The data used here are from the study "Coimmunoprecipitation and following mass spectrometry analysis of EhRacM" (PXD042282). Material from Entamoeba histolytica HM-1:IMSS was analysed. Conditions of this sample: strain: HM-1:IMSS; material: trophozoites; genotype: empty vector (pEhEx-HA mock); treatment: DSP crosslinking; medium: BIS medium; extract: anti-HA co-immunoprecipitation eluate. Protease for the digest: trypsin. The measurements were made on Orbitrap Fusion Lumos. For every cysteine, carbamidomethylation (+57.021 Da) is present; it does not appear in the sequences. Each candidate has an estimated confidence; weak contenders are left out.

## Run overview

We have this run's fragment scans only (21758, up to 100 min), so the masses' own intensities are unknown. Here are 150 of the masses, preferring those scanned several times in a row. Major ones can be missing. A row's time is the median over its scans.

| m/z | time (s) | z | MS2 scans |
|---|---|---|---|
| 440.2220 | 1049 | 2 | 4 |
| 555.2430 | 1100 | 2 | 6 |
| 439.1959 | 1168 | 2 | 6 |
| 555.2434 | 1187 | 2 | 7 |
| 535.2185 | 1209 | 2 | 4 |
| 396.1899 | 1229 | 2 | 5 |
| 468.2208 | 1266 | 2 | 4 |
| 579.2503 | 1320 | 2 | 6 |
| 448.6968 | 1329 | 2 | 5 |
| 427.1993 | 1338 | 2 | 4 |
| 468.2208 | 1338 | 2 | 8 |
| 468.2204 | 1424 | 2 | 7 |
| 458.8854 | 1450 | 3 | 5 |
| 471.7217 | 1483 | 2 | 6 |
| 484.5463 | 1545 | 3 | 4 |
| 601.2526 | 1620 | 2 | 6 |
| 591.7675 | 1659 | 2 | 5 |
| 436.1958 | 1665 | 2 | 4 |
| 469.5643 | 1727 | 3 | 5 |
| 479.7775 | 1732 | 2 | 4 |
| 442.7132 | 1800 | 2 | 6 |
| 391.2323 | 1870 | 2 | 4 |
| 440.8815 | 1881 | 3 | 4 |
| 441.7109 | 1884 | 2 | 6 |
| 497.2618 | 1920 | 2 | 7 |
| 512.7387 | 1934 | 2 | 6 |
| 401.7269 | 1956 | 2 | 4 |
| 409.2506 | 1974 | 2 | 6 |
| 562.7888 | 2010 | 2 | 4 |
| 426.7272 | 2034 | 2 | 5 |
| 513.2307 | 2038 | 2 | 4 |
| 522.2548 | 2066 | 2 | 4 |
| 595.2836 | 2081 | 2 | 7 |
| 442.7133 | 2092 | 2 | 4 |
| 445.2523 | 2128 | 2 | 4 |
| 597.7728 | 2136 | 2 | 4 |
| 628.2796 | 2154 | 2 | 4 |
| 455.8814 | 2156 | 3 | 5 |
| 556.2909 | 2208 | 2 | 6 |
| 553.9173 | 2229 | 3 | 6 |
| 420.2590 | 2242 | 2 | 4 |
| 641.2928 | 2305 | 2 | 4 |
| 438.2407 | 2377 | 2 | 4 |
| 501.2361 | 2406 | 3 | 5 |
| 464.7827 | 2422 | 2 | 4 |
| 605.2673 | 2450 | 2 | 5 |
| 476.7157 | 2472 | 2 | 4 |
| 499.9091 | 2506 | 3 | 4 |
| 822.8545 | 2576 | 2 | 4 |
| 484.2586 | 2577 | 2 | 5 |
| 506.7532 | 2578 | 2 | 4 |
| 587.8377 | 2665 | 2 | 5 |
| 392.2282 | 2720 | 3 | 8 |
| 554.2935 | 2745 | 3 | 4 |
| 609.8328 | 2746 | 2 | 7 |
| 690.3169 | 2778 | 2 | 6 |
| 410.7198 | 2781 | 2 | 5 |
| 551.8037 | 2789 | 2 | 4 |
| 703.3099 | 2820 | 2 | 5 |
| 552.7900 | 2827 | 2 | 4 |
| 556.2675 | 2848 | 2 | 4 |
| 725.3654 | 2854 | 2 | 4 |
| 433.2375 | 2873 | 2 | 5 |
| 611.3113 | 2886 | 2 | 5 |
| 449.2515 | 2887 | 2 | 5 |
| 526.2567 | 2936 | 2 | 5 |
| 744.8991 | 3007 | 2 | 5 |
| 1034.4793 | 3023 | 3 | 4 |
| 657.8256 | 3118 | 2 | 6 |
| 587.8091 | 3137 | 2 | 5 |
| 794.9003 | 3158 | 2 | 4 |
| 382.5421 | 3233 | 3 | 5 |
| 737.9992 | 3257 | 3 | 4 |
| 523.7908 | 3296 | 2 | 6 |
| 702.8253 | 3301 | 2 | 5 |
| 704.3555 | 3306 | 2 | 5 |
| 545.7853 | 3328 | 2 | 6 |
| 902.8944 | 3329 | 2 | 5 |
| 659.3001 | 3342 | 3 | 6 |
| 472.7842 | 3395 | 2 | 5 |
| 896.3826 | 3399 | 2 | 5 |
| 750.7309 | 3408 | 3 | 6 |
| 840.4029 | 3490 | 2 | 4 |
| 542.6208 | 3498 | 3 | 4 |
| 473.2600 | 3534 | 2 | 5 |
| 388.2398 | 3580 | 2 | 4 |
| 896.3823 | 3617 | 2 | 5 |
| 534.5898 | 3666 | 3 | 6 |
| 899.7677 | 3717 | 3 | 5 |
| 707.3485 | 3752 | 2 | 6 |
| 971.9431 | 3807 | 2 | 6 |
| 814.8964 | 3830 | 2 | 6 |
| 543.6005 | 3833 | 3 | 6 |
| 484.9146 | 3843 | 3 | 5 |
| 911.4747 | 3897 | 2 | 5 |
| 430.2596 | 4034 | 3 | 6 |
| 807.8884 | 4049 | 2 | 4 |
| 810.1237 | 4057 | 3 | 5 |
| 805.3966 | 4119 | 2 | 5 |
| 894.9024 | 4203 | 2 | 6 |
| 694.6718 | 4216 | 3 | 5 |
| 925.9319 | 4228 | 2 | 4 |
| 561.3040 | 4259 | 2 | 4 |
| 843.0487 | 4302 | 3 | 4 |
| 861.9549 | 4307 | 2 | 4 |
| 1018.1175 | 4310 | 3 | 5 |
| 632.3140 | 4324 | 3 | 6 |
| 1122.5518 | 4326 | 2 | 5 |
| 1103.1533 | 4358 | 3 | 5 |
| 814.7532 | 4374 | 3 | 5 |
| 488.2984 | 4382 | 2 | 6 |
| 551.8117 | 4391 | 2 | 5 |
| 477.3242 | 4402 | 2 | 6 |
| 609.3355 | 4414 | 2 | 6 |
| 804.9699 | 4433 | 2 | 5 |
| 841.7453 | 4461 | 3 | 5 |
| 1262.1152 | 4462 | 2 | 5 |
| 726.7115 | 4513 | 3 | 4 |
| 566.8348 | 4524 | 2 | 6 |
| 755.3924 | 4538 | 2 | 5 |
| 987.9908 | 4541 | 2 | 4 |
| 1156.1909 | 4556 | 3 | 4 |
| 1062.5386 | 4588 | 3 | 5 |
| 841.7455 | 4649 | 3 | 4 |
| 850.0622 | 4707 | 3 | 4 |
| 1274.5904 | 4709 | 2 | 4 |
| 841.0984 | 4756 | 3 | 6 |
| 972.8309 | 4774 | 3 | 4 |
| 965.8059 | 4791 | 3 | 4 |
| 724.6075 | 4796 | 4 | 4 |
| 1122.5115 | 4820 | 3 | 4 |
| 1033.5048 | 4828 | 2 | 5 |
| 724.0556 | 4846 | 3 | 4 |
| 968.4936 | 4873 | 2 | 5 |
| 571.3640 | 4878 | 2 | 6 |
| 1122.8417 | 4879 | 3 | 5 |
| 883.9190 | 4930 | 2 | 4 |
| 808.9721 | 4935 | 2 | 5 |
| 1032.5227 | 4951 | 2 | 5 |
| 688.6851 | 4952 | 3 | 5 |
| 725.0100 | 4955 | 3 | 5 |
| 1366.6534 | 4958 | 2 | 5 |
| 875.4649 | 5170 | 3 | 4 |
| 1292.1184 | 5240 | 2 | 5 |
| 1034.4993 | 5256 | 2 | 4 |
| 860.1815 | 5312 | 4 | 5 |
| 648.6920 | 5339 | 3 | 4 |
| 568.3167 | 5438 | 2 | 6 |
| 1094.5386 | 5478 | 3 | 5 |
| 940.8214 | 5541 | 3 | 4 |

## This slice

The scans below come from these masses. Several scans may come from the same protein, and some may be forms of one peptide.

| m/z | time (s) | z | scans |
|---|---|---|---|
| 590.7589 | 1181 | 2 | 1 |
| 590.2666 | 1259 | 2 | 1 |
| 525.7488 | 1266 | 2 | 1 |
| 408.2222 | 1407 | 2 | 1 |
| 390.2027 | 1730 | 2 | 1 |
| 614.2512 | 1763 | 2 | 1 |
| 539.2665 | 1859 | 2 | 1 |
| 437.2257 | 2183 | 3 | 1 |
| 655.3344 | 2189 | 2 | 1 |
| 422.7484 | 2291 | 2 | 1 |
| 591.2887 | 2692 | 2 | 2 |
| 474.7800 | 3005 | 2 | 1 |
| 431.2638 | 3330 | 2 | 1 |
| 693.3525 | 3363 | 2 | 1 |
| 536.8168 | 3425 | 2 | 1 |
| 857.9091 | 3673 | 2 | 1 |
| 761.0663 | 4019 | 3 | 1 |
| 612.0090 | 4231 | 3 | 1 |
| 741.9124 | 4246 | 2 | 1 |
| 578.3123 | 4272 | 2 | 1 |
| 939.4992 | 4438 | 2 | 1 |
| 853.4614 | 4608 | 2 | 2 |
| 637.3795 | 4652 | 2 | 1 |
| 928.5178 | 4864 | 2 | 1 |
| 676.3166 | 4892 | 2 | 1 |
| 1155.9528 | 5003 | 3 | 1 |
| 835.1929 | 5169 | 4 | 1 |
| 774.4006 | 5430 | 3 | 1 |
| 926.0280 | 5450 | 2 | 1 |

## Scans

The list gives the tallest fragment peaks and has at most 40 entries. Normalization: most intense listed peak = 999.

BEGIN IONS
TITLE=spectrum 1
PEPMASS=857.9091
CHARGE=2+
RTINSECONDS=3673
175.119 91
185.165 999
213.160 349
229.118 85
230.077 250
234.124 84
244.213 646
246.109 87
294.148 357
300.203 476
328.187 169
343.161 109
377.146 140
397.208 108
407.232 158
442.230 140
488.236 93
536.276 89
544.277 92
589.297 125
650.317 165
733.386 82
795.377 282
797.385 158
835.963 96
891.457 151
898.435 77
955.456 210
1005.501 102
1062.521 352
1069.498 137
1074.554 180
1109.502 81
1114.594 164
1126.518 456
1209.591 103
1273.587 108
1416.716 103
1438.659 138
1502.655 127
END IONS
Possible sequences: {"VIDNFGNGTFNEIM(ox)K": "99%"}
Protein: Diaphanous protein, homolog 2, putative (EHI_197550, C4LVH1)
Annotated peaks:
185.165	a2
1126.518	y10
294.148	y2
1062.521	y10-CH4SO
213.160	b2
230.077	int(DN)
955.456	y8
328.187	b3
650.317	y5
407.232	y3
797.385	y6
891.457	y8-CH4SO
442.230	b4
377.146	int(DNF)
1438.659	y13-CH4SO
1069.498	y9
1502.655	y13
589.297	b5
343.161	int(IDN)
1273.587	y11
1209.591	y11-CH4SO
1005.501	y9-CH4SO
536.276	y4
229.118	int(ID)
733.386	y6-CH4SO
1109.502	y10-NH3
898.435	y7

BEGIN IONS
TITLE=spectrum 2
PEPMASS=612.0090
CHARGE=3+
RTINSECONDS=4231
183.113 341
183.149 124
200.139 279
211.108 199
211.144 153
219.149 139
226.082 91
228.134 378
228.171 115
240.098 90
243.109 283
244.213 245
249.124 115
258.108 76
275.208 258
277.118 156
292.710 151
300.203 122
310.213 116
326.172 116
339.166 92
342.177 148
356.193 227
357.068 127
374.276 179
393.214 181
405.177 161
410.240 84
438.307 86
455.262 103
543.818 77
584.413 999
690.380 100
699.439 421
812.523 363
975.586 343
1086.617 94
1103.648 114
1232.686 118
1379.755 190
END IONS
Possible sequences: {"LNQVFEQYIDPIVKK": "99%"}
Protein: Nitrogen fixation protein NifU (EHI_049620, A0A8U0WQ51)
Annotated peaks:
584.413	y5
699.439	y6
228.134	b2
812.523	y7
975.586	y8
243.109	int(NQ)
200.139	a2
275.208	y2
356.193	b3
211.108	b2-NH3
1379.755	y11
374.276	y3
405.177	int(FEQ)
277.118	int(FE)
211.144	int(PI)
292.710	y5 2+
342.177	int(NQV)
183.149	int(PI-CO)
1232.686	y10
310.213	int(PIV)
326.172	int(IDP)
228.171	int(VK)
249.124	int(FE-CO)
1103.648	y9
455.262	b4
690.380	y11 2+
1086.617	y9-NH3
339.166	b3-NH3
240.098	int(EQ-H2O)
438.307	int(PIVK)
543.818	y9-NH3 2+
258.108	int(EQ)

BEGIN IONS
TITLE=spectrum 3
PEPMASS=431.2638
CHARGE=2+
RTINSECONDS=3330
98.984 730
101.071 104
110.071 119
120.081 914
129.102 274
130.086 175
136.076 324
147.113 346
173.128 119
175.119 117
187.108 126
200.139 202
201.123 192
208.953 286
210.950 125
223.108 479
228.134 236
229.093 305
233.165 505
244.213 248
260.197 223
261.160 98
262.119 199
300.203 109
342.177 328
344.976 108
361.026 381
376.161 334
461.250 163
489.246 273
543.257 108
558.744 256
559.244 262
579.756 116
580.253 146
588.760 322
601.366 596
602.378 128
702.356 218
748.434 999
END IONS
Possible sequences: {"IFNNIIK": "98%"}
Protein: Diaphanous protein, homolog 2, putative (EHI_197550, C4LVH1)
Annotated peaks:
748.434	y6
120.081	imm. F
601.366	y5
233.165	a2
147.113	y1
376.161	int(FNN)
342.177	int(NNI)
129.102	y1-H2O
489.246	b4
260.197	y2
130.086	y1-NH3
461.250	a4
261.160	b2

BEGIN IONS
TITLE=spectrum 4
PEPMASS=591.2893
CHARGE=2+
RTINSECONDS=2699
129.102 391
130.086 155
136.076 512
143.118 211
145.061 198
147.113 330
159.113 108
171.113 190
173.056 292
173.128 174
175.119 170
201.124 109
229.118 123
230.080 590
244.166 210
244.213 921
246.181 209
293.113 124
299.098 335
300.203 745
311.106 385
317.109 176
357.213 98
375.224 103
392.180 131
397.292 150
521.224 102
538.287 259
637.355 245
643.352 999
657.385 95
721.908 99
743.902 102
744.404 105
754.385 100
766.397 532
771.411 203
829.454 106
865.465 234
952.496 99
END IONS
Possible sequences: {"DGGSVEVYEVK": "99%"}
Protein: Nitrogen fixation protein NifU (EHI_049620, A0A8U0WQ51)
Annotated peaks:
230.080	b3
766.397	y6
136.076	imm. Y
129.102	y1-H2O
299.098	b4-H2O
147.113	y1
173.056	b2
538.287	y4
637.355	y5
865.465	y7
246.181	y2
145.061	a2
317.109	b4
130.086	y1-NH3
392.180	int(EVY)
293.113	int(YE)
229.118	int(VE)
201.124	int(VE-CO)
375.224	y3
521.224	int(EVYE)
952.496	y8
357.213	y3-H2O

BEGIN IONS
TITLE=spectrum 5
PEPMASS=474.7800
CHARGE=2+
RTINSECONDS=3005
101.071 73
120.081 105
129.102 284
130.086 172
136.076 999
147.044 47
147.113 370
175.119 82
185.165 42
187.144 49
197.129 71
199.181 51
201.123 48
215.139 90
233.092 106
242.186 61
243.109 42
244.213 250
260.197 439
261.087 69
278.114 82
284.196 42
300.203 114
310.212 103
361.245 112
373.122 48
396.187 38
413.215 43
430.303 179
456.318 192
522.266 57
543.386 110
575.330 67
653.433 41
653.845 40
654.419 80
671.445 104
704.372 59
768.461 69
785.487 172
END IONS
Possible sequences: {"YNQLGIIK": "99%"}
Protein: Diaphanous protein, homolog 2, putative (EHI_197550, C4LVH1)
Annotated peaks:
136.076	imm. Y
260.197	y2
147.113	y1
129.102	y1-H2O
430.303	y4
785.487	y7
130.086	y1-NH3
543.386	y5
671.445	y6
278.114	b2
654.419	y6-NH3
101.071	imm. Q
768.461	y7-NH3
261.087	b2-NH3
242.186	y2-H2O
413.215	int(NQLG)
243.109	int(NQ)
284.196	int(LGI)

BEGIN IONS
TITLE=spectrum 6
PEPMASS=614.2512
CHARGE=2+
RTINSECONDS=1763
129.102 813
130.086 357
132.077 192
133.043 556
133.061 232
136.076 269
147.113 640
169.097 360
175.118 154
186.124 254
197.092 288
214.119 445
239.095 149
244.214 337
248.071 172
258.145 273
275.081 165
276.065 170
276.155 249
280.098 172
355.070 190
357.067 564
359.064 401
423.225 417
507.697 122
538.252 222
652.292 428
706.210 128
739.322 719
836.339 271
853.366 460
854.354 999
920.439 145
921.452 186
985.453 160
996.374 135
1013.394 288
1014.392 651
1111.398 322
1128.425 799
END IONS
Possible sequences: {"VNCN(deam)SNDFEK": "98%"}
Protein: Nitrogen fixation protein NifU (EHI_049620, A0A8U0WQ51)
Annotated peaks:
854.354	y7
129.102	y1-H2O
1128.425	y9
739.322	y6
1014.392	y8
147.113	y1
133.043	imm. C(cam)
214.119	b2
652.292	y5
423.225	y3
130.086	y1-NH3
1111.398	y9-NH3
197.092	b2-NH3
258.145	y2-H2O
836.339	y7-H2O
186.124	a2
276.155	y2
538.252	y4
248.071	int(CN(deam)-CO)
276.065	int(CN(deam))
275.081	int(NC)
996.374	y8-H2O
507.697	y8 2+

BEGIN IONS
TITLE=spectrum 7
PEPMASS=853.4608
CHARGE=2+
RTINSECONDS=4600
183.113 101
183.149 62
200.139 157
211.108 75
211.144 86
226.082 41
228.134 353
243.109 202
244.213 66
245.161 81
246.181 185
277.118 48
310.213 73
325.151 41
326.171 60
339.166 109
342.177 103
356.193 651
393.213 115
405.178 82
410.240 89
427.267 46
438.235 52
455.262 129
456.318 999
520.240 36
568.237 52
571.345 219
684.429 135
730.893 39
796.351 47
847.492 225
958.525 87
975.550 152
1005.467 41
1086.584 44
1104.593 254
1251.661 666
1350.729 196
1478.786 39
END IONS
Against scan 2, this peptide measures about 128.10 Da lighter. Shared peaks include that scan's b2, b3 and b4. Moved by the same mass: that scan's y3 to 246.181 (y2 here), y5 to 456.318 (y4 here), y6 to 571.345 (y5 here), y7 to 684.429 (y6 here), y8 to 847.492 (y7 here).
Possible sequences: {"LNQVFEQYIDPIVK": "99%"}
Protein: Nitrogen fixation protein NifU (EHI_049620, A0A8U0WQ51)
Annotated peaks:
456.318	y4
1251.661	y10
356.193	b3
228.134	b2
1104.593	y9
847.492	y7
571.345	y5
243.109	int(NQ)
1350.729	y11
246.181	y2
200.139	a2
975.550	y8
684.429	y6
455.262	b4
339.166	b3-NH3
342.177	int(NQV)
958.525	y8-NH3
211.144	int(PI)
405.178	int(FEQ)
211.108	b2-NH3
310.213	int(PIV)
183.149	int(PI-CO)
326.171	int(IDP)
438.235	b4-NH3
568.237	int(FEQY)
277.118	int(FE)
427.267	a4
1086.584	y9-H2O
1005.467	b8-NH3
730.893	y12-H2O 2+
1478.786	y12
520.240	int(QYID)

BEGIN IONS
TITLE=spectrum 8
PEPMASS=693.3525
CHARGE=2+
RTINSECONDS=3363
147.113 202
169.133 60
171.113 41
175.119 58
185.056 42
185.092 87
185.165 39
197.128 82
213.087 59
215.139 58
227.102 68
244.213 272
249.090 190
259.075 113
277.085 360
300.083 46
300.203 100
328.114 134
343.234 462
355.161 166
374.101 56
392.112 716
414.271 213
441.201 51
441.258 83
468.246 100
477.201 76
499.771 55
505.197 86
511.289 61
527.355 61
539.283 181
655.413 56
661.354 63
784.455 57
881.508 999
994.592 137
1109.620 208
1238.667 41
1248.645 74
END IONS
Possible sequences: {"M(ox)EDLPEQLAPVK": "99%"}
Protein: Diaphanous protein, homolog 2, putative (EHI_197550, C4LVH1)
Annotated peaks:
881.508	y8
392.112	b3
343.234	y3
277.085	b2
414.271	y4
1109.620	y10
147.113	y1
249.090	a2
539.283	int(PEQLA)
355.161	int(PEQ)
994.592	y9
328.114	b3-CH4SO
259.075	b2-H2O
468.246	int(LPEQ)
505.197	b4
441.258	y8 2+
197.128	int(PV)
477.201	a4
227.102	int(PE)
661.354	prec-CH4SO 2+
527.355	y5
169.133	int(PV-CO)
213.087	b2-CH4SO
784.455	y7
374.101	b3-H2O
655.413	y6
441.201	b4-CH4SO
1238.667	y11

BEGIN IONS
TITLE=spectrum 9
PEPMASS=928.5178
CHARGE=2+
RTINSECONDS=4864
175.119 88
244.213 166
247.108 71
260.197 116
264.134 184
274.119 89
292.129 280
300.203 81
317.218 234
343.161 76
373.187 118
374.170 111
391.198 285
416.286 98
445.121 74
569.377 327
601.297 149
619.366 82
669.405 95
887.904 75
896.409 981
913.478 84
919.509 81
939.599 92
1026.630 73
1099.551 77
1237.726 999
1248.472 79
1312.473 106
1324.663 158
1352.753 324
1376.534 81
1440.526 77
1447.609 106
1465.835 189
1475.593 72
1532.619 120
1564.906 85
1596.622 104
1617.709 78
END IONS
Possible sequences: {"QYVIDPNSGSLIPALIR": "99%"}
Protein: WD domain containing protein (EHI_001960, C4M5L0)
Annotated peaks:
1237.726	y12
569.377	y5
1352.753	y13
391.198	b3
292.129	b2
1465.835	y14
264.134	a2
601.297	b5-H2O
373.187	b3-H2O
374.170	b3-NH3
939.599	y9
274.119	b2-H2O
175.119	y1
1564.906	y15
619.366	y12 2+
919.509	prec-H2O 2+
1026.630	y10

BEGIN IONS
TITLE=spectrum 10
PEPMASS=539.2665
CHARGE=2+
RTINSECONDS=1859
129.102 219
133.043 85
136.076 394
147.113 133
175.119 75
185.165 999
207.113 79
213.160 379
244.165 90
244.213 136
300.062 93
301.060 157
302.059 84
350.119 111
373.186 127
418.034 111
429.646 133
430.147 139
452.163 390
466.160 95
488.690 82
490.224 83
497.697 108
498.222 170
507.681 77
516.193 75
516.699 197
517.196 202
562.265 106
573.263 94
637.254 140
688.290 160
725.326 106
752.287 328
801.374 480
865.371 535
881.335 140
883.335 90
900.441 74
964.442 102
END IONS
Possible sequences: {"IVIDM(ox)NNDK": "99%"}
Protein: Diaphanous protein, homolog 2, putative (EHI_197550, C4LVH1)
Annotated peaks:
185.165	a2
865.371	y7
801.374	y7-CH4SO
213.160	b2
752.287	y6
129.102	y1-H2O
688.290	y6-CH4SO
637.254	y5
147.113	y1
964.442	y8
573.263	y5-CH4SO
490.224	y4
900.441	y8-CH4SO

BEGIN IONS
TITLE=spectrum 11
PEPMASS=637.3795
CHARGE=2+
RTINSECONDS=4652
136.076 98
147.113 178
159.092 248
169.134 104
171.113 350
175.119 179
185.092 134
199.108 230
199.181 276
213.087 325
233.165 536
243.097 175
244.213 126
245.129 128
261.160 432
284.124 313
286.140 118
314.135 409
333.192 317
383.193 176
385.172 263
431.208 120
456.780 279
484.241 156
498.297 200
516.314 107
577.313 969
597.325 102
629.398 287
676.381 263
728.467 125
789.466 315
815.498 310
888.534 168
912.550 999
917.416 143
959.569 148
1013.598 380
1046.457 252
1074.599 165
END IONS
Possible sequences: {"IFTPSVLEVIR": "99%"}
Protein: Importin beta, putative (EHI_036520, C4M8F5)
Annotated peaks:
912.550	y8
233.165	a2
261.160	b2
1013.598	y9
815.498	y7
629.398	y5
456.780	y8 2+
175.119	y1
728.467	y6
286.140	int(TPS)
516.314	y4
Apparently also in the isolation window: TPDAVIVPFWK, charge 2, m/z 636.85; its peaks: y1 147.113, b2 199.108, b3 314.135, y2 333.192, b4 385.172, b5 484.241, y4 577.313, b6 597.325, y5 676.381, y6 789.466, y7 888.534, y8 959.569, y9 1074.599

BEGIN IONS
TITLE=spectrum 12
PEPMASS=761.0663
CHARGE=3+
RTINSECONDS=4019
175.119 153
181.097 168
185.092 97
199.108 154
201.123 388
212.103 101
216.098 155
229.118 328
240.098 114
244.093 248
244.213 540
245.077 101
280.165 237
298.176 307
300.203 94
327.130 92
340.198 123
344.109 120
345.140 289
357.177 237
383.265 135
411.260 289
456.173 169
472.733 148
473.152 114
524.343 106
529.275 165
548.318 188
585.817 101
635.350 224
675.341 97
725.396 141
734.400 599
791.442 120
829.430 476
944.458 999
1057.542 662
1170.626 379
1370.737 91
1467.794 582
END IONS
Possible sequences: {"VEQTNEIPTVIINGHSPLYR as its M+1 isotope": "40%", "LTNTFTNGYIHSM(ox)LFIHKK": "30%"}
Different peptides fit this precursor.
Protein: Uncharacterized protein (EHI_011550, C4M9J1), if the peptide is right
Annotated peaks for the first candidate:
829.430	y7
201.123	a2
229.118	b2
298.176	int(PTV)
411.260	int(IPTV)
345.140	int(TNE)
357.177	b3
280.165	int(PTV-H2O)
635.350	y5
548.318	y4
175.119	y1
725.396	y13-NH3 2+
524.343	int(PTVII)
327.130	int(TNE-H2O)

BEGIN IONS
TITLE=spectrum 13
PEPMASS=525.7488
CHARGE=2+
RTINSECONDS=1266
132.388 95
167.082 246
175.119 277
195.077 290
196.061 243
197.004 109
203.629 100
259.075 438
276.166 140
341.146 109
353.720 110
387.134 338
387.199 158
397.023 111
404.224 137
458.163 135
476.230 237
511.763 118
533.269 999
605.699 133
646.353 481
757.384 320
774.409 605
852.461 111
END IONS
Possible sequences: {"EM(ox)QIEQTR": "99%"}
Protein: WD domain containing protein (EHI_001960, C4M5L0)
Annotated peaks:
533.269	y4
774.409	y6
646.353	y5
259.075	b2-H2O
387.134	b3-H2O
757.384	y6-NH3
175.119	y1
387.199	y3-NH3
276.166	y2
404.224	y3
341.146	b3-CH4SO

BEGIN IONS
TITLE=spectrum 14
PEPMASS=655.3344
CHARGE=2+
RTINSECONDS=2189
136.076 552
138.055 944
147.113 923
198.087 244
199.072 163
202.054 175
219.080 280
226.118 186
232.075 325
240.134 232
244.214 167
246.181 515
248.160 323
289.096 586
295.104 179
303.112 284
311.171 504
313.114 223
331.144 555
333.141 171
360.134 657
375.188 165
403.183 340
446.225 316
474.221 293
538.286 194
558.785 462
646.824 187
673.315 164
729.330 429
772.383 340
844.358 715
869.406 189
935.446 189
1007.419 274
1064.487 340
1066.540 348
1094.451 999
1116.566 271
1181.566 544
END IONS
Against scan 4, this peptide measures about 128.09 Da heavier. Shared peaks include scan 4's y1, y2 and y4.
Possible sequences: {"KDGGSVEVYEVK": "99%"}
Protein: Nitrogen fixation protein NifU (EHI_049620, A0A8U0WQ51)
Annotated peaks:
147.113	y1
136.076	imm. Y
1181.566	y11
246.181	y2
1066.540	y10
772.383	b8
1064.487	b10
538.286	y4
935.446	b9
646.824	prec-NH3 2+
226.118	b2-H2O
375.188	y6-NH3 2+
673.315	b7

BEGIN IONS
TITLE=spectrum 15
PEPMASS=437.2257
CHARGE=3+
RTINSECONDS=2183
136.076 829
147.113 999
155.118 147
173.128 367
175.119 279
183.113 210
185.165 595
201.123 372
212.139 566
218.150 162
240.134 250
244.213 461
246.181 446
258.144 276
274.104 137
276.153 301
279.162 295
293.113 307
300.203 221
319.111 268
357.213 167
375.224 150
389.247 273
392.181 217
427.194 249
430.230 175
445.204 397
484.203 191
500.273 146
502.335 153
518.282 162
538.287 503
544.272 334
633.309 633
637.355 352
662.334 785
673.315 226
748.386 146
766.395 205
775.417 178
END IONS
Same neutral mass as scan 14, in a different charge state and at about the same time. Shared peaks include that scan's b7, y1, y2 and y4.
Possible sequences: {"KDGGSVEVYEVK": "99%"}
Protein: Nitrogen fixation protein NifU (EHI_049620, A0A8U0WQ51)
Annotated peaks:
147.113	y1
136.076	imm. Y
538.287	y4
246.181	y2
445.204	b5
637.355	y5
544.272	b6
427.194	b5-H2O
673.315	b7
392.181	int(EVY)
766.395	y6
357.213	y3-H2O
375.224	y3
748.386	y6-H2O

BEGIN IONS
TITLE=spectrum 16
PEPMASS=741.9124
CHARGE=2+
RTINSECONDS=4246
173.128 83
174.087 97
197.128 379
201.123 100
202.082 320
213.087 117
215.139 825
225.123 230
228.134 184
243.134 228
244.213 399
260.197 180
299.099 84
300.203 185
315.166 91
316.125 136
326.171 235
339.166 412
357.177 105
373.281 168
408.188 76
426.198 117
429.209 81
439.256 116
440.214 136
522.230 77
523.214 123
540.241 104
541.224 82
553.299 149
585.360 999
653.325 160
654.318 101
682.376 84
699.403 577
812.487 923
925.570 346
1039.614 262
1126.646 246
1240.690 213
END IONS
Possible sequences: {"ELNSNILNPDLLK": "99%"}
Protein: Diaphanous protein, homolog 2, putative (EHI_197550, C4LVH1)
Annotated peaks:
585.360	y5
812.487	y7
215.139	a2
699.403	y6
339.166	b3-H2O
925.570	y8
202.082	int(NS)
1039.614	y9
1126.646	y10
326.171	int(PDL)
225.123	b2-H2O
243.134	b2
1240.690	y11
228.134	int(LN)
260.197	y2
373.281	y3
653.325	b6-H2O
440.214	int(LNPD)
316.125	int(NSN)
213.087	int(PD)
426.198	b4-H2O
439.256	int(PDLL)
357.177	b3
540.241	b5-H2O
174.087	int(NS-CO)
315.166	int(LNS)
682.376	y6-NH3
541.224	b5-NH3
429.209	int(LNSN)

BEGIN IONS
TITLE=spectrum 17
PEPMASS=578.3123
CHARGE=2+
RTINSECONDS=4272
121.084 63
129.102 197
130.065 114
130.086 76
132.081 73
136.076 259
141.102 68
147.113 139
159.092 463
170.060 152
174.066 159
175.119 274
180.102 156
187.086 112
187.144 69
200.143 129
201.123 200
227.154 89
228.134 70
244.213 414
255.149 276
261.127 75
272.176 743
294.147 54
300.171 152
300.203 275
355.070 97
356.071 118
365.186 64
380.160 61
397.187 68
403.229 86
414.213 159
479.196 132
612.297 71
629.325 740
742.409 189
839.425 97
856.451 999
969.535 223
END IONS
Possible sequences: {"WINLPELDR": "99%"}
Protein: WD domain containing protein (EHI_001960, C4M5L0)
Annotated peaks:
856.451	y7
272.176	a2
629.325	y5
159.092	imm. W
175.119	y1
969.535	y8
742.409	y6
414.213	b3
300.171	b2
839.425	y7-NH3
403.229	y3
612.297	y5-NH3
228.134	int(IN)
397.187	b3-NH3

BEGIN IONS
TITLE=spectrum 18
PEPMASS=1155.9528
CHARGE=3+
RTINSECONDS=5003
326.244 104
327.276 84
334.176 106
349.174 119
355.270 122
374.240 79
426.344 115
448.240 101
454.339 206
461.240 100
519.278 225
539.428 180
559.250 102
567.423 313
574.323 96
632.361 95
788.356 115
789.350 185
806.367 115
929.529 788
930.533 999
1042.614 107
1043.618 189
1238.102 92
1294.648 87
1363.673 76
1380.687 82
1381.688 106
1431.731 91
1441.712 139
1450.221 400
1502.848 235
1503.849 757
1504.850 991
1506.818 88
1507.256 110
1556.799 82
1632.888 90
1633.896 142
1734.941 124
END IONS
Possible sequences: {"KIIVIPVDLPHTHDDDLIEQLENETTLNIK": "60%"}
Protein: Nitrogen fixation protein NifU (EHI_049620, A0A8U0WQ51), if the peptide is right
Annotated peaks:
1450.221	y25 2+
567.423	b5
454.339	b4
539.428	a5
1441.712	y25-NH3 2+
355.270	b3
426.344	a4
326.244	int(IIV)
1238.102	y21 2+
1431.731	y12
1294.648	y22 2+
327.276	a3
374.240	y3
Apparently also in the isolation window: IGYAGNTEPSYLIPSLIAVDSK, charge 2, m/z 1154.61; its peaks: b3 334.176, y3 349.174, y4 448.240, y5 519.278, y6 632.361, b8 806.367, y9 929.529, y10 1042.614, y14 1502.848

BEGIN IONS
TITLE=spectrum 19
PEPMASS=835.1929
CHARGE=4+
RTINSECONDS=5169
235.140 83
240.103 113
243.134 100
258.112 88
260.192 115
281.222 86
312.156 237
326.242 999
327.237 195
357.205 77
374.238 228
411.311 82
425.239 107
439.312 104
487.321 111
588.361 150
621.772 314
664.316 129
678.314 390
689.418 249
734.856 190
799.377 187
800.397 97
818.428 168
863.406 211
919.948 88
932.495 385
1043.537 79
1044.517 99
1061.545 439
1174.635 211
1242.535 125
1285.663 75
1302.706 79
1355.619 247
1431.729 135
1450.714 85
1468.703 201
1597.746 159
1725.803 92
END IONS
Possible sequences: {"IIVIPVDLPHTHDDDLIEQLENETTLNIK": "90%"}
Protein: Nitrogen fixation protein NifU (EHI_049620, A0A8U0WQ51)
Annotated peaks:
326.242	b3
1061.545	y9
932.495	y8
689.418	y6
312.156	int(PVD)
374.238	y3
1174.635	y10
588.361	y5
1431.729	y12
260.192	y2
487.321	y4
425.239	int(IPVD)
243.134	int(IE)
1044.517	y9-NH3
1302.706	y11
1043.537	y9-H2O
357.205	y3-NH3
1285.663	y11-NH3

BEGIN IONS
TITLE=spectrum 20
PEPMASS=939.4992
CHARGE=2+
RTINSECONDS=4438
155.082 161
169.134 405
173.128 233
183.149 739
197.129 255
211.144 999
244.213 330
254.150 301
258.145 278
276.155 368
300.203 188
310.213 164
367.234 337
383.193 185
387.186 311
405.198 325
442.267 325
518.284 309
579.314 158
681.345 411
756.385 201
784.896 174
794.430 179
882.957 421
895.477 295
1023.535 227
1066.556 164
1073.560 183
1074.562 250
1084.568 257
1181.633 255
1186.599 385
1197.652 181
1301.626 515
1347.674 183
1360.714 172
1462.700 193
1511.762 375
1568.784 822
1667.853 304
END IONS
Possible sequences: {"LPVGPIDYQTLYIEEK": "99%"}
Protein: Diaphanous protein, homolog 2, putative (EHI_197550, C4LVH1)
Annotated peaks:
211.144	b2
1568.784	y13
183.149	a2
1301.626	y10
882.957	y15 2+
681.345	y5
169.134	int(PV-CO)
1186.599	y9
1511.762	y12
276.155	y2
367.234	b4
405.198	y3
387.186	y3-H2O
518.284	y4
1667.853	y14
254.150	int(PVG)
895.477	y7
258.145	y2-H2O
1084.568	b10
197.129	int(PV)
1023.535	y8
756.385	y12 2+
383.193	int(GPID)
1197.652	b11
794.430	y6
784.896	y13 2+
1360.714	b12
310.213	b3
1066.556	b10-H2O
155.082	int(GP)
579.314	int(PVGPID)

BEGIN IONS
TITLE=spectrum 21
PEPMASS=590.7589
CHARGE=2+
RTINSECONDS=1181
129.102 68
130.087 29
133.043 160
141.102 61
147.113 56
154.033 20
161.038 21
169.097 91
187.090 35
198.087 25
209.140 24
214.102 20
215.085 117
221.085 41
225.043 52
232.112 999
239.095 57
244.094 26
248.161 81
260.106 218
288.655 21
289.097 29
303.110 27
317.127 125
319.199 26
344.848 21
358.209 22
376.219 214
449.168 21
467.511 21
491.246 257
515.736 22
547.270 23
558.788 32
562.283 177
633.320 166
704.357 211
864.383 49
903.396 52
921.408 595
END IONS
Possible sequences: {"CVGCAAAN(deam)GATK": "99%"}
Protein: Nitrogen fixation protein NifU (EHI_049620, A0A8U0WQ51)
Annotated peaks:
232.112	a2
921.408	y10
491.246	y5
260.106	b2
376.219	y4
704.357	y8
562.283	y6
633.320	y7
133.043	a1
317.127	b3
248.161	y2
129.102	y1-H2O
147.113	y1
903.396	y10-H2O
864.383	y9
289.097	int(GCA)
130.087	y1-NH3
303.110	int(CAA)
319.199	y3
244.094	int(AN(deam)G)
358.209	y4-H2O

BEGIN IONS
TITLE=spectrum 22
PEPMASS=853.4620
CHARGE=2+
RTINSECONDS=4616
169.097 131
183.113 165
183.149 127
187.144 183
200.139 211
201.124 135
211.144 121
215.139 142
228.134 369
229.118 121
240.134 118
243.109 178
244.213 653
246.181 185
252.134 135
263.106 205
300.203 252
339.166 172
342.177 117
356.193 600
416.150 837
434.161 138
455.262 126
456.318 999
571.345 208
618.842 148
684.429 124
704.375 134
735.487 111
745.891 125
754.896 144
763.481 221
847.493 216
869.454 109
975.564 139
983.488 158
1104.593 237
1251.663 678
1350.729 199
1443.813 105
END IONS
The same precursor as scan 7 and at about the same time. Shared peaks include that scan's y2, y4, y5, y6, y7, y9, y10 and y11.
Possible sequences: {"LNQVFEQYIDPIVK": "99%"}
Protein: Nitrogen fixation protein NifU (EHI_049620, A0A8U0WQ51)
Annotated peaks:
456.318	y4
1251.663	y10
356.193	b3
228.134	b2
1104.593	y9
847.493	y7
200.139	a2
571.345	y5
1350.729	y11
246.181	y2
243.109	int(NQ)
339.166	b3-NH3
201.124	int(ID-CO)
183.149	int(PI-CO)
455.262	b4
684.429	y6
211.144	int(PI)
229.118	int(ID)
342.177	int(NQV)

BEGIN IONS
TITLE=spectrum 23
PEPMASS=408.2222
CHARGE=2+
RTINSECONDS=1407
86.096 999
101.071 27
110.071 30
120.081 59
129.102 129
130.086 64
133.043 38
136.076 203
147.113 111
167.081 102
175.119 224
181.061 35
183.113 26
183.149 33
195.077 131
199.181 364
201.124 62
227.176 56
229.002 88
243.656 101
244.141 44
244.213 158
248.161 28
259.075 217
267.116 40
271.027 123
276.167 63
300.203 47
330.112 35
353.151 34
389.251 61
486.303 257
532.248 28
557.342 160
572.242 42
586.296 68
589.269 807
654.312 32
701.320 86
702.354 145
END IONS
Possible sequences: {"LIGQNDR": "75%"}
Protein: Importin beta, putative (EHI_036520, C4M8F5), if the peptide is right
Annotated peaks:
86.096	imm. L/I
589.269	y5
199.181	a2
175.119	y1
702.354	y6
227.176	b2
572.242	y5-NH3
532.248	y4
101.071	imm. Q

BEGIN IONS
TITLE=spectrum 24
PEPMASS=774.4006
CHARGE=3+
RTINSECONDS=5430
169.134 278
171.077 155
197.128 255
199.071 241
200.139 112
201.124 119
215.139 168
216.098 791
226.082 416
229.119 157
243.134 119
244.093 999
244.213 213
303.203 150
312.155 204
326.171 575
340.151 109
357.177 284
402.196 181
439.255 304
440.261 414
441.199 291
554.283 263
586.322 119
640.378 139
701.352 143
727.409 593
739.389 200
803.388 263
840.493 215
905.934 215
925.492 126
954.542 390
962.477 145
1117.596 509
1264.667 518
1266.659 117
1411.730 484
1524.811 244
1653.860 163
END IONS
Possible sequences: {"NEIDPVELFFYNISSIHGVK": "99%"}
Protein: Diaphanous protein, homolog 2, putative (EHI_197550, C4LVH1)
Annotated peaks:
244.093	b2
216.098	a2
727.409	y7
326.171	int(IDP)
1264.667	y11
1117.596	y10
1411.730	y12
226.082	b2-H2O
440.261	y4
954.542	y9
439.255	int(PVEL)
441.199	int(DPVE)
357.177	b3
169.134	int(PV-CO)
197.128	int(PV)
1524.811	y13
840.493	y8
312.155	int(DPV)
402.196	int(NISS)
215.139	int(EI-CO)
1653.860	y14
229.119	int(ID)
303.203	y3
640.378	y6
925.492	y16 2+
586.322	int(PVELF)
201.124	int(IS)
243.134	int(EI)
340.151	b3-NH3

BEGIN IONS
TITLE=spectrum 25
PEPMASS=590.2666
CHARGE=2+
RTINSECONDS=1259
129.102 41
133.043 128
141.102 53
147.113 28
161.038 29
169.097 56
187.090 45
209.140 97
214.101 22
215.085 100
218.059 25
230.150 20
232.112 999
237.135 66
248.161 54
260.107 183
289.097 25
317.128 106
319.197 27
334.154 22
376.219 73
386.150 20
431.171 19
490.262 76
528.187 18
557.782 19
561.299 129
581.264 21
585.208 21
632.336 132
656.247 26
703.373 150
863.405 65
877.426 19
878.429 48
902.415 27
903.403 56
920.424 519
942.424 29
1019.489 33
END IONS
Compared with scan 21, this peptide measures about 0.98 Da lighter. Shared peaks include scan 21's b2, b3, y1, y2, y3 and y4. Moved by the same mass: scan 21's y5 to 490.262, y6 to 561.299, y7 to 632.336, y8 to 703.373, y9 to 863.405.
Possible sequences: {"CVGCAAANGATK": "99%"}
Protein: Nitrogen fixation protein NifU (EHI_049620, A0A8U0WQ51)
Annotated peaks:
232.112	a2
920.424	y10
260.107	b2
703.373	y8
632.336	y7
561.299	y6
133.043	a1
317.128	b3
490.262	y5
376.219	y4
863.405	y9
903.403	y10-NH3
248.161	y2
129.102	y1-H2O
1019.489	y11
147.113	y1
319.197	y3
902.415	y10-H2O
218.059	int(GC)
289.097	int(GCA)
581.264	prec-H2O 2+
230.150	y2-H2O

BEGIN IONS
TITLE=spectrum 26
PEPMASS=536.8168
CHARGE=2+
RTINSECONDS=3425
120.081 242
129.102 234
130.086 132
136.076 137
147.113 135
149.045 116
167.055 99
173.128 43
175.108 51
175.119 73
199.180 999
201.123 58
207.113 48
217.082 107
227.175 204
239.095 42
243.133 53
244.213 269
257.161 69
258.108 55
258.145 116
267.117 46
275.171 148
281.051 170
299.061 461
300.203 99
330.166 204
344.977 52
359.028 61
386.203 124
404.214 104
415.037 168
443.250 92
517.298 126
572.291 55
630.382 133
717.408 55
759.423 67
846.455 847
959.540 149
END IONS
Possible sequences: {"IISELLEQK": "99%"}
Protein: Diaphanous protein, homolog 2, putative (EHI_197550, C4LVH1)
Annotated peaks:
199.180	a2
846.455	y7
129.102	y1-H2O
227.175	b2
330.166	int(ISE)
959.540	y8
275.171	y2
147.113	y1
630.382	y5
130.086	y1-NH3
517.298	y4
386.203	y3-H2O
258.145	y2-NH3
217.082	int(SE)
404.214	y3
443.250	b4
257.161	y2-H2O
759.423	y6
201.123	int(IS)
258.108	int(EQ)
243.133	int(EL)
173.128	int(IS-CO)

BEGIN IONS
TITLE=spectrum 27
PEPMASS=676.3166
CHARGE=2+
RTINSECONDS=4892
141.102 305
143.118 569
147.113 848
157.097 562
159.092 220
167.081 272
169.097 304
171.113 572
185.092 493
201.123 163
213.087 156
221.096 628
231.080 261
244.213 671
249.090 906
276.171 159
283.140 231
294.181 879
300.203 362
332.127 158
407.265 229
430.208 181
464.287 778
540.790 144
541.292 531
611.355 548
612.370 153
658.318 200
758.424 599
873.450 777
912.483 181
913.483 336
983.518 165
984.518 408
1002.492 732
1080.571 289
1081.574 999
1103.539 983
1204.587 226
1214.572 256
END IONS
Possible sequences: {"M(ox)TTEDFFGLFK": "99%"}
Protein: Diaphanous protein, homolog 2, putative (EHI_197550, C4LVH1)
Annotated peaks:
1103.539	y9
249.090	b2
294.181	y2
147.113	y1
464.287	y4
873.450	y7
1002.492	y8
221.096	a2
758.424	y6
171.113	int(GL)
143.118	int(GL-CO)
611.355	y5
185.092	b2-CH4SO
231.080	b2-H2O
407.265	y3
1204.587	y10
276.171	y2-H2O
332.127	b3-H2O

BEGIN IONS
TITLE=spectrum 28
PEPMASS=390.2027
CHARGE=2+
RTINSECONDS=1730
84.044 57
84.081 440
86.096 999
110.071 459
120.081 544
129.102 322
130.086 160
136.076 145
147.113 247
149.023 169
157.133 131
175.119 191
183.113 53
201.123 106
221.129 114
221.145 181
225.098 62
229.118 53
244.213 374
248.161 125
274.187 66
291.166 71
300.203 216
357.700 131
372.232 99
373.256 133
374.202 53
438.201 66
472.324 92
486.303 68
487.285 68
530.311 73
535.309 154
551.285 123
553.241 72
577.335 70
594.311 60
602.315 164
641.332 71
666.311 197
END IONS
Possible sequences: {"LDIM(ox)GSK": "99%"}
Protein: Diaphanous protein, homolog 2, putative (EHI_197550, C4LVH1)
Annotated peaks:
86.096	imm. L/I
84.081	imm. K-NH3
129.102	y1-H2O
147.113	y1
666.311	y6
602.315	y6-CH4SO
130.086	y1-NH3
551.285	y5
201.123	a2
291.166	y3
487.285	y5-CH4SO
438.201	y4
229.118	b2
374.202	y4-CH4SO

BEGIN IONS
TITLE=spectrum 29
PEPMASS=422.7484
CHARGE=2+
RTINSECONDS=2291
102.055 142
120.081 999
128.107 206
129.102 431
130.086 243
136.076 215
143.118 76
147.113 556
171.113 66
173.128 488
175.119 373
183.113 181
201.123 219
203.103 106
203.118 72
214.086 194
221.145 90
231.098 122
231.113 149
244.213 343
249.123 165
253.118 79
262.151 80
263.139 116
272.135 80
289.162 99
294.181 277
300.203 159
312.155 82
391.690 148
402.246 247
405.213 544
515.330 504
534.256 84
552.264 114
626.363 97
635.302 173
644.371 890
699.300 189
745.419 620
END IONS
Possible sequences: {"VTELLNR": "99%"}
Protein: Diaphanous protein, homolog 2, putative (EHI_197550, C4LVH1)
Annotated peaks:
644.371	y5
745.419	y6
515.330	y4
173.128	a2
175.119	y1
402.246	y3
201.123	b2
183.113	b2-H2O
102.055	imm. E
289.162	y2
626.363	y5-H2O
312.155	b3-H2O
272.135	y2-NH3

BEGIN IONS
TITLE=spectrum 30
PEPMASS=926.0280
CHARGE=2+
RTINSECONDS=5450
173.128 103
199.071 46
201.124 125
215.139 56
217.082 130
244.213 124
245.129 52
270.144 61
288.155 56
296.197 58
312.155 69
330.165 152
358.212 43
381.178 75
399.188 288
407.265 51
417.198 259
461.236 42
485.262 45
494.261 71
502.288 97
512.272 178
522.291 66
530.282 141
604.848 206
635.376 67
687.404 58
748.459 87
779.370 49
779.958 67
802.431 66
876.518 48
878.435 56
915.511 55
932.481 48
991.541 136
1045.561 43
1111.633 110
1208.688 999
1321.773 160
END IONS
Possible sequences: {"SLSEILPPVIDLLQDAK": "99%"}
Protein: Importin beta, putative (EHI_036520, C4M8F5)
Annotated peaks:
1208.688	y11
399.188	b4-H2O
417.198	b4
604.848	y11 2+
512.272	b5-H2O
1321.773	y12
330.165	int(LSE)
530.282	b5
217.082	int(SE)
201.124	b2
1111.633	y10
173.128	a2
502.288	a5
312.155	int(LSE-H2O)
635.376	int(PPVIDL)
802.431	y7
522.291	int(PPVID)
270.144	b3-H2O
687.404	y6
288.155	b3
915.511	y8
407.265	int(LPPV)
199.071	int(SE-H2O)
461.236	y4

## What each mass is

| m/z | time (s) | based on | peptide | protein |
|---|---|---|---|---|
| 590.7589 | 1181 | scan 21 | CVGCAAAN(deam)GATK | Nitrogen fixation protein NifU (A0A8U0WQ51) |
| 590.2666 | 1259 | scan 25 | CVGCAAANGATK | Nitrogen fixation protein NifU (A0A8U0WQ51) |
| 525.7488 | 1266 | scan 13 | EM(ox)QIEQTR | WD domain containing protein (C4M5L0) |
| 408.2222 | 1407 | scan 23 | LIGQNDR (uncertain) | Importin beta, putative (C4M8F5), if the peptide is right |
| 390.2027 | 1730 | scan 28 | LDIM(ox)GSK | Diaphanous protein, homolog 2, putative (C4LVH1) |
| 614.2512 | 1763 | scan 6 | VNCN(deam)SNDFEK | Nitrogen fixation protein NifU (A0A8U0WQ51) |
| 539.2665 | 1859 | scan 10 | IVIDM(ox)NNDK | Diaphanous protein, homolog 2, putative (C4LVH1) |
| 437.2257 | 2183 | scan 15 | KDGGSVEVYEVK | Nitrogen fixation protein NifU (A0A8U0WQ51) |
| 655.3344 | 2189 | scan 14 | KDGGSVEVYEVK | Nitrogen fixation protein NifU (A0A8U0WQ51) |
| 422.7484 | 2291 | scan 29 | VTELLNR | Diaphanous protein, homolog 2, putative (C4LVH1) |
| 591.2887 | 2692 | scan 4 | DGGSVEVYEVK | Nitrogen fixation protein NifU (A0A8U0WQ51) |
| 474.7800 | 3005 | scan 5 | YNQLGIIK | Diaphanous protein, homolog 2, putative (C4LVH1) |
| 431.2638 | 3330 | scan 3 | IFNNIIK | Diaphanous protein, homolog 2, putative (C4LVH1) |
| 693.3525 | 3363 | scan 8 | M(ox)EDLPEQLAPVK | Diaphanous protein, homolog 2, putative (C4LVH1) |
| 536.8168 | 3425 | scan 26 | IISELLEQK | Diaphanous protein, homolog 2, putative (C4LVH1) |
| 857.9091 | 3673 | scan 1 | VIDNFGNGTFNEIM(ox)K | Diaphanous protein, homolog 2, putative (C4LVH1) |
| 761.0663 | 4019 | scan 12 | VEQTNEIPTVIINGHSPLYR as its M+1 isotope (only a guess) | Uncharacterized protein (C4M9J1), if the peptide is right |
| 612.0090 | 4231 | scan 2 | LNQVFEQYIDPIVKK | Nitrogen fixation protein NifU (A0A8U0WQ51) |
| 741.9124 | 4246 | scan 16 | ELNSNILNPDLLK | Diaphanous protein, homolog 2, putative (C4LVH1) |
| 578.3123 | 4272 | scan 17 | WINLPELDR | WD domain containing protein (C4M5L0) |
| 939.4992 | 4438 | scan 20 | LPVGPIDYQTLYIEEK | Diaphanous protein, homolog 2, putative (C4LVH1) |
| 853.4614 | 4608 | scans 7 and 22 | LNQVFEQYIDPIVK | Nitrogen fixation protein NifU (A0A8U0WQ51) |
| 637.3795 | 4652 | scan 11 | IFTPSVLEVIR | Importin beta, putative (C4M8F5) |
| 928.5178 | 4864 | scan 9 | QYVIDPNSGSLIPALIR | WD domain containing protein (C4M5L0) |
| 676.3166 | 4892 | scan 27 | M(ox)TTEDFFGLFK | Diaphanous protein, homolog 2, putative (C4LVH1) |
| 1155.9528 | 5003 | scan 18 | KIIVIPVDLPHTHDDDLIEQLENETTLNIK (uncertain) | Nitrogen fixation protein NifU (A0A8U0WQ51), if the peptide is right |
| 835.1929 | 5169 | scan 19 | IIVIPVDLPHTHDDDLIEQLENETTLNIK | Nitrogen fixation protein NifU (A0A8U0WQ51) |
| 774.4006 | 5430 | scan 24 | NEIDPVELFFYNISSIHGVK | Diaphanous protein, homolog 2, putative (C4LVH1) |
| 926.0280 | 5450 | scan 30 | SLSEILPPVIDLLQDAK | Importin beta, putative (C4M8F5) |

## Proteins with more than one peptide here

- Scans 1, 3, 5, 8, 10, 16, 20, 24, 26, 27, 28 and 29: 12 peptides of Diaphanous protein, homolog 2, putative (EHI_197550, C4LVH1). These scans cover residues 20-34, 93-101, 224-230, 303-318, 377-383, 583-591, 649-656, 671-683, 704-723, 820-831, 883-889 and 914-924 of its 986 residues.
- Scans 2, 4, 6, 7, 14, 15, 19, 21, 22 and 25: 7 peptides of Nitrogen fixation protein NifU (EHI_049620, A0A8U0WQ51). These scans cover residues 230-239, 249-274, 291-302 and 317-345 of its 348 residues. Scan 18 may belong here too.
- Scans 9, 13 and 17: 3 peptides of WD domain containing protein (EHI_001960, C4M5L0). These scans cover residues 293-309, 707-715 and 719-726 of its 884 residues.
- Scans 11 and 30: 2 peptides of Importin beta, putative (EHI_036520, C4M8F5). These scans cover residues 30-46 and 804-814 of its 843 residues. Scan 23 may belong here too.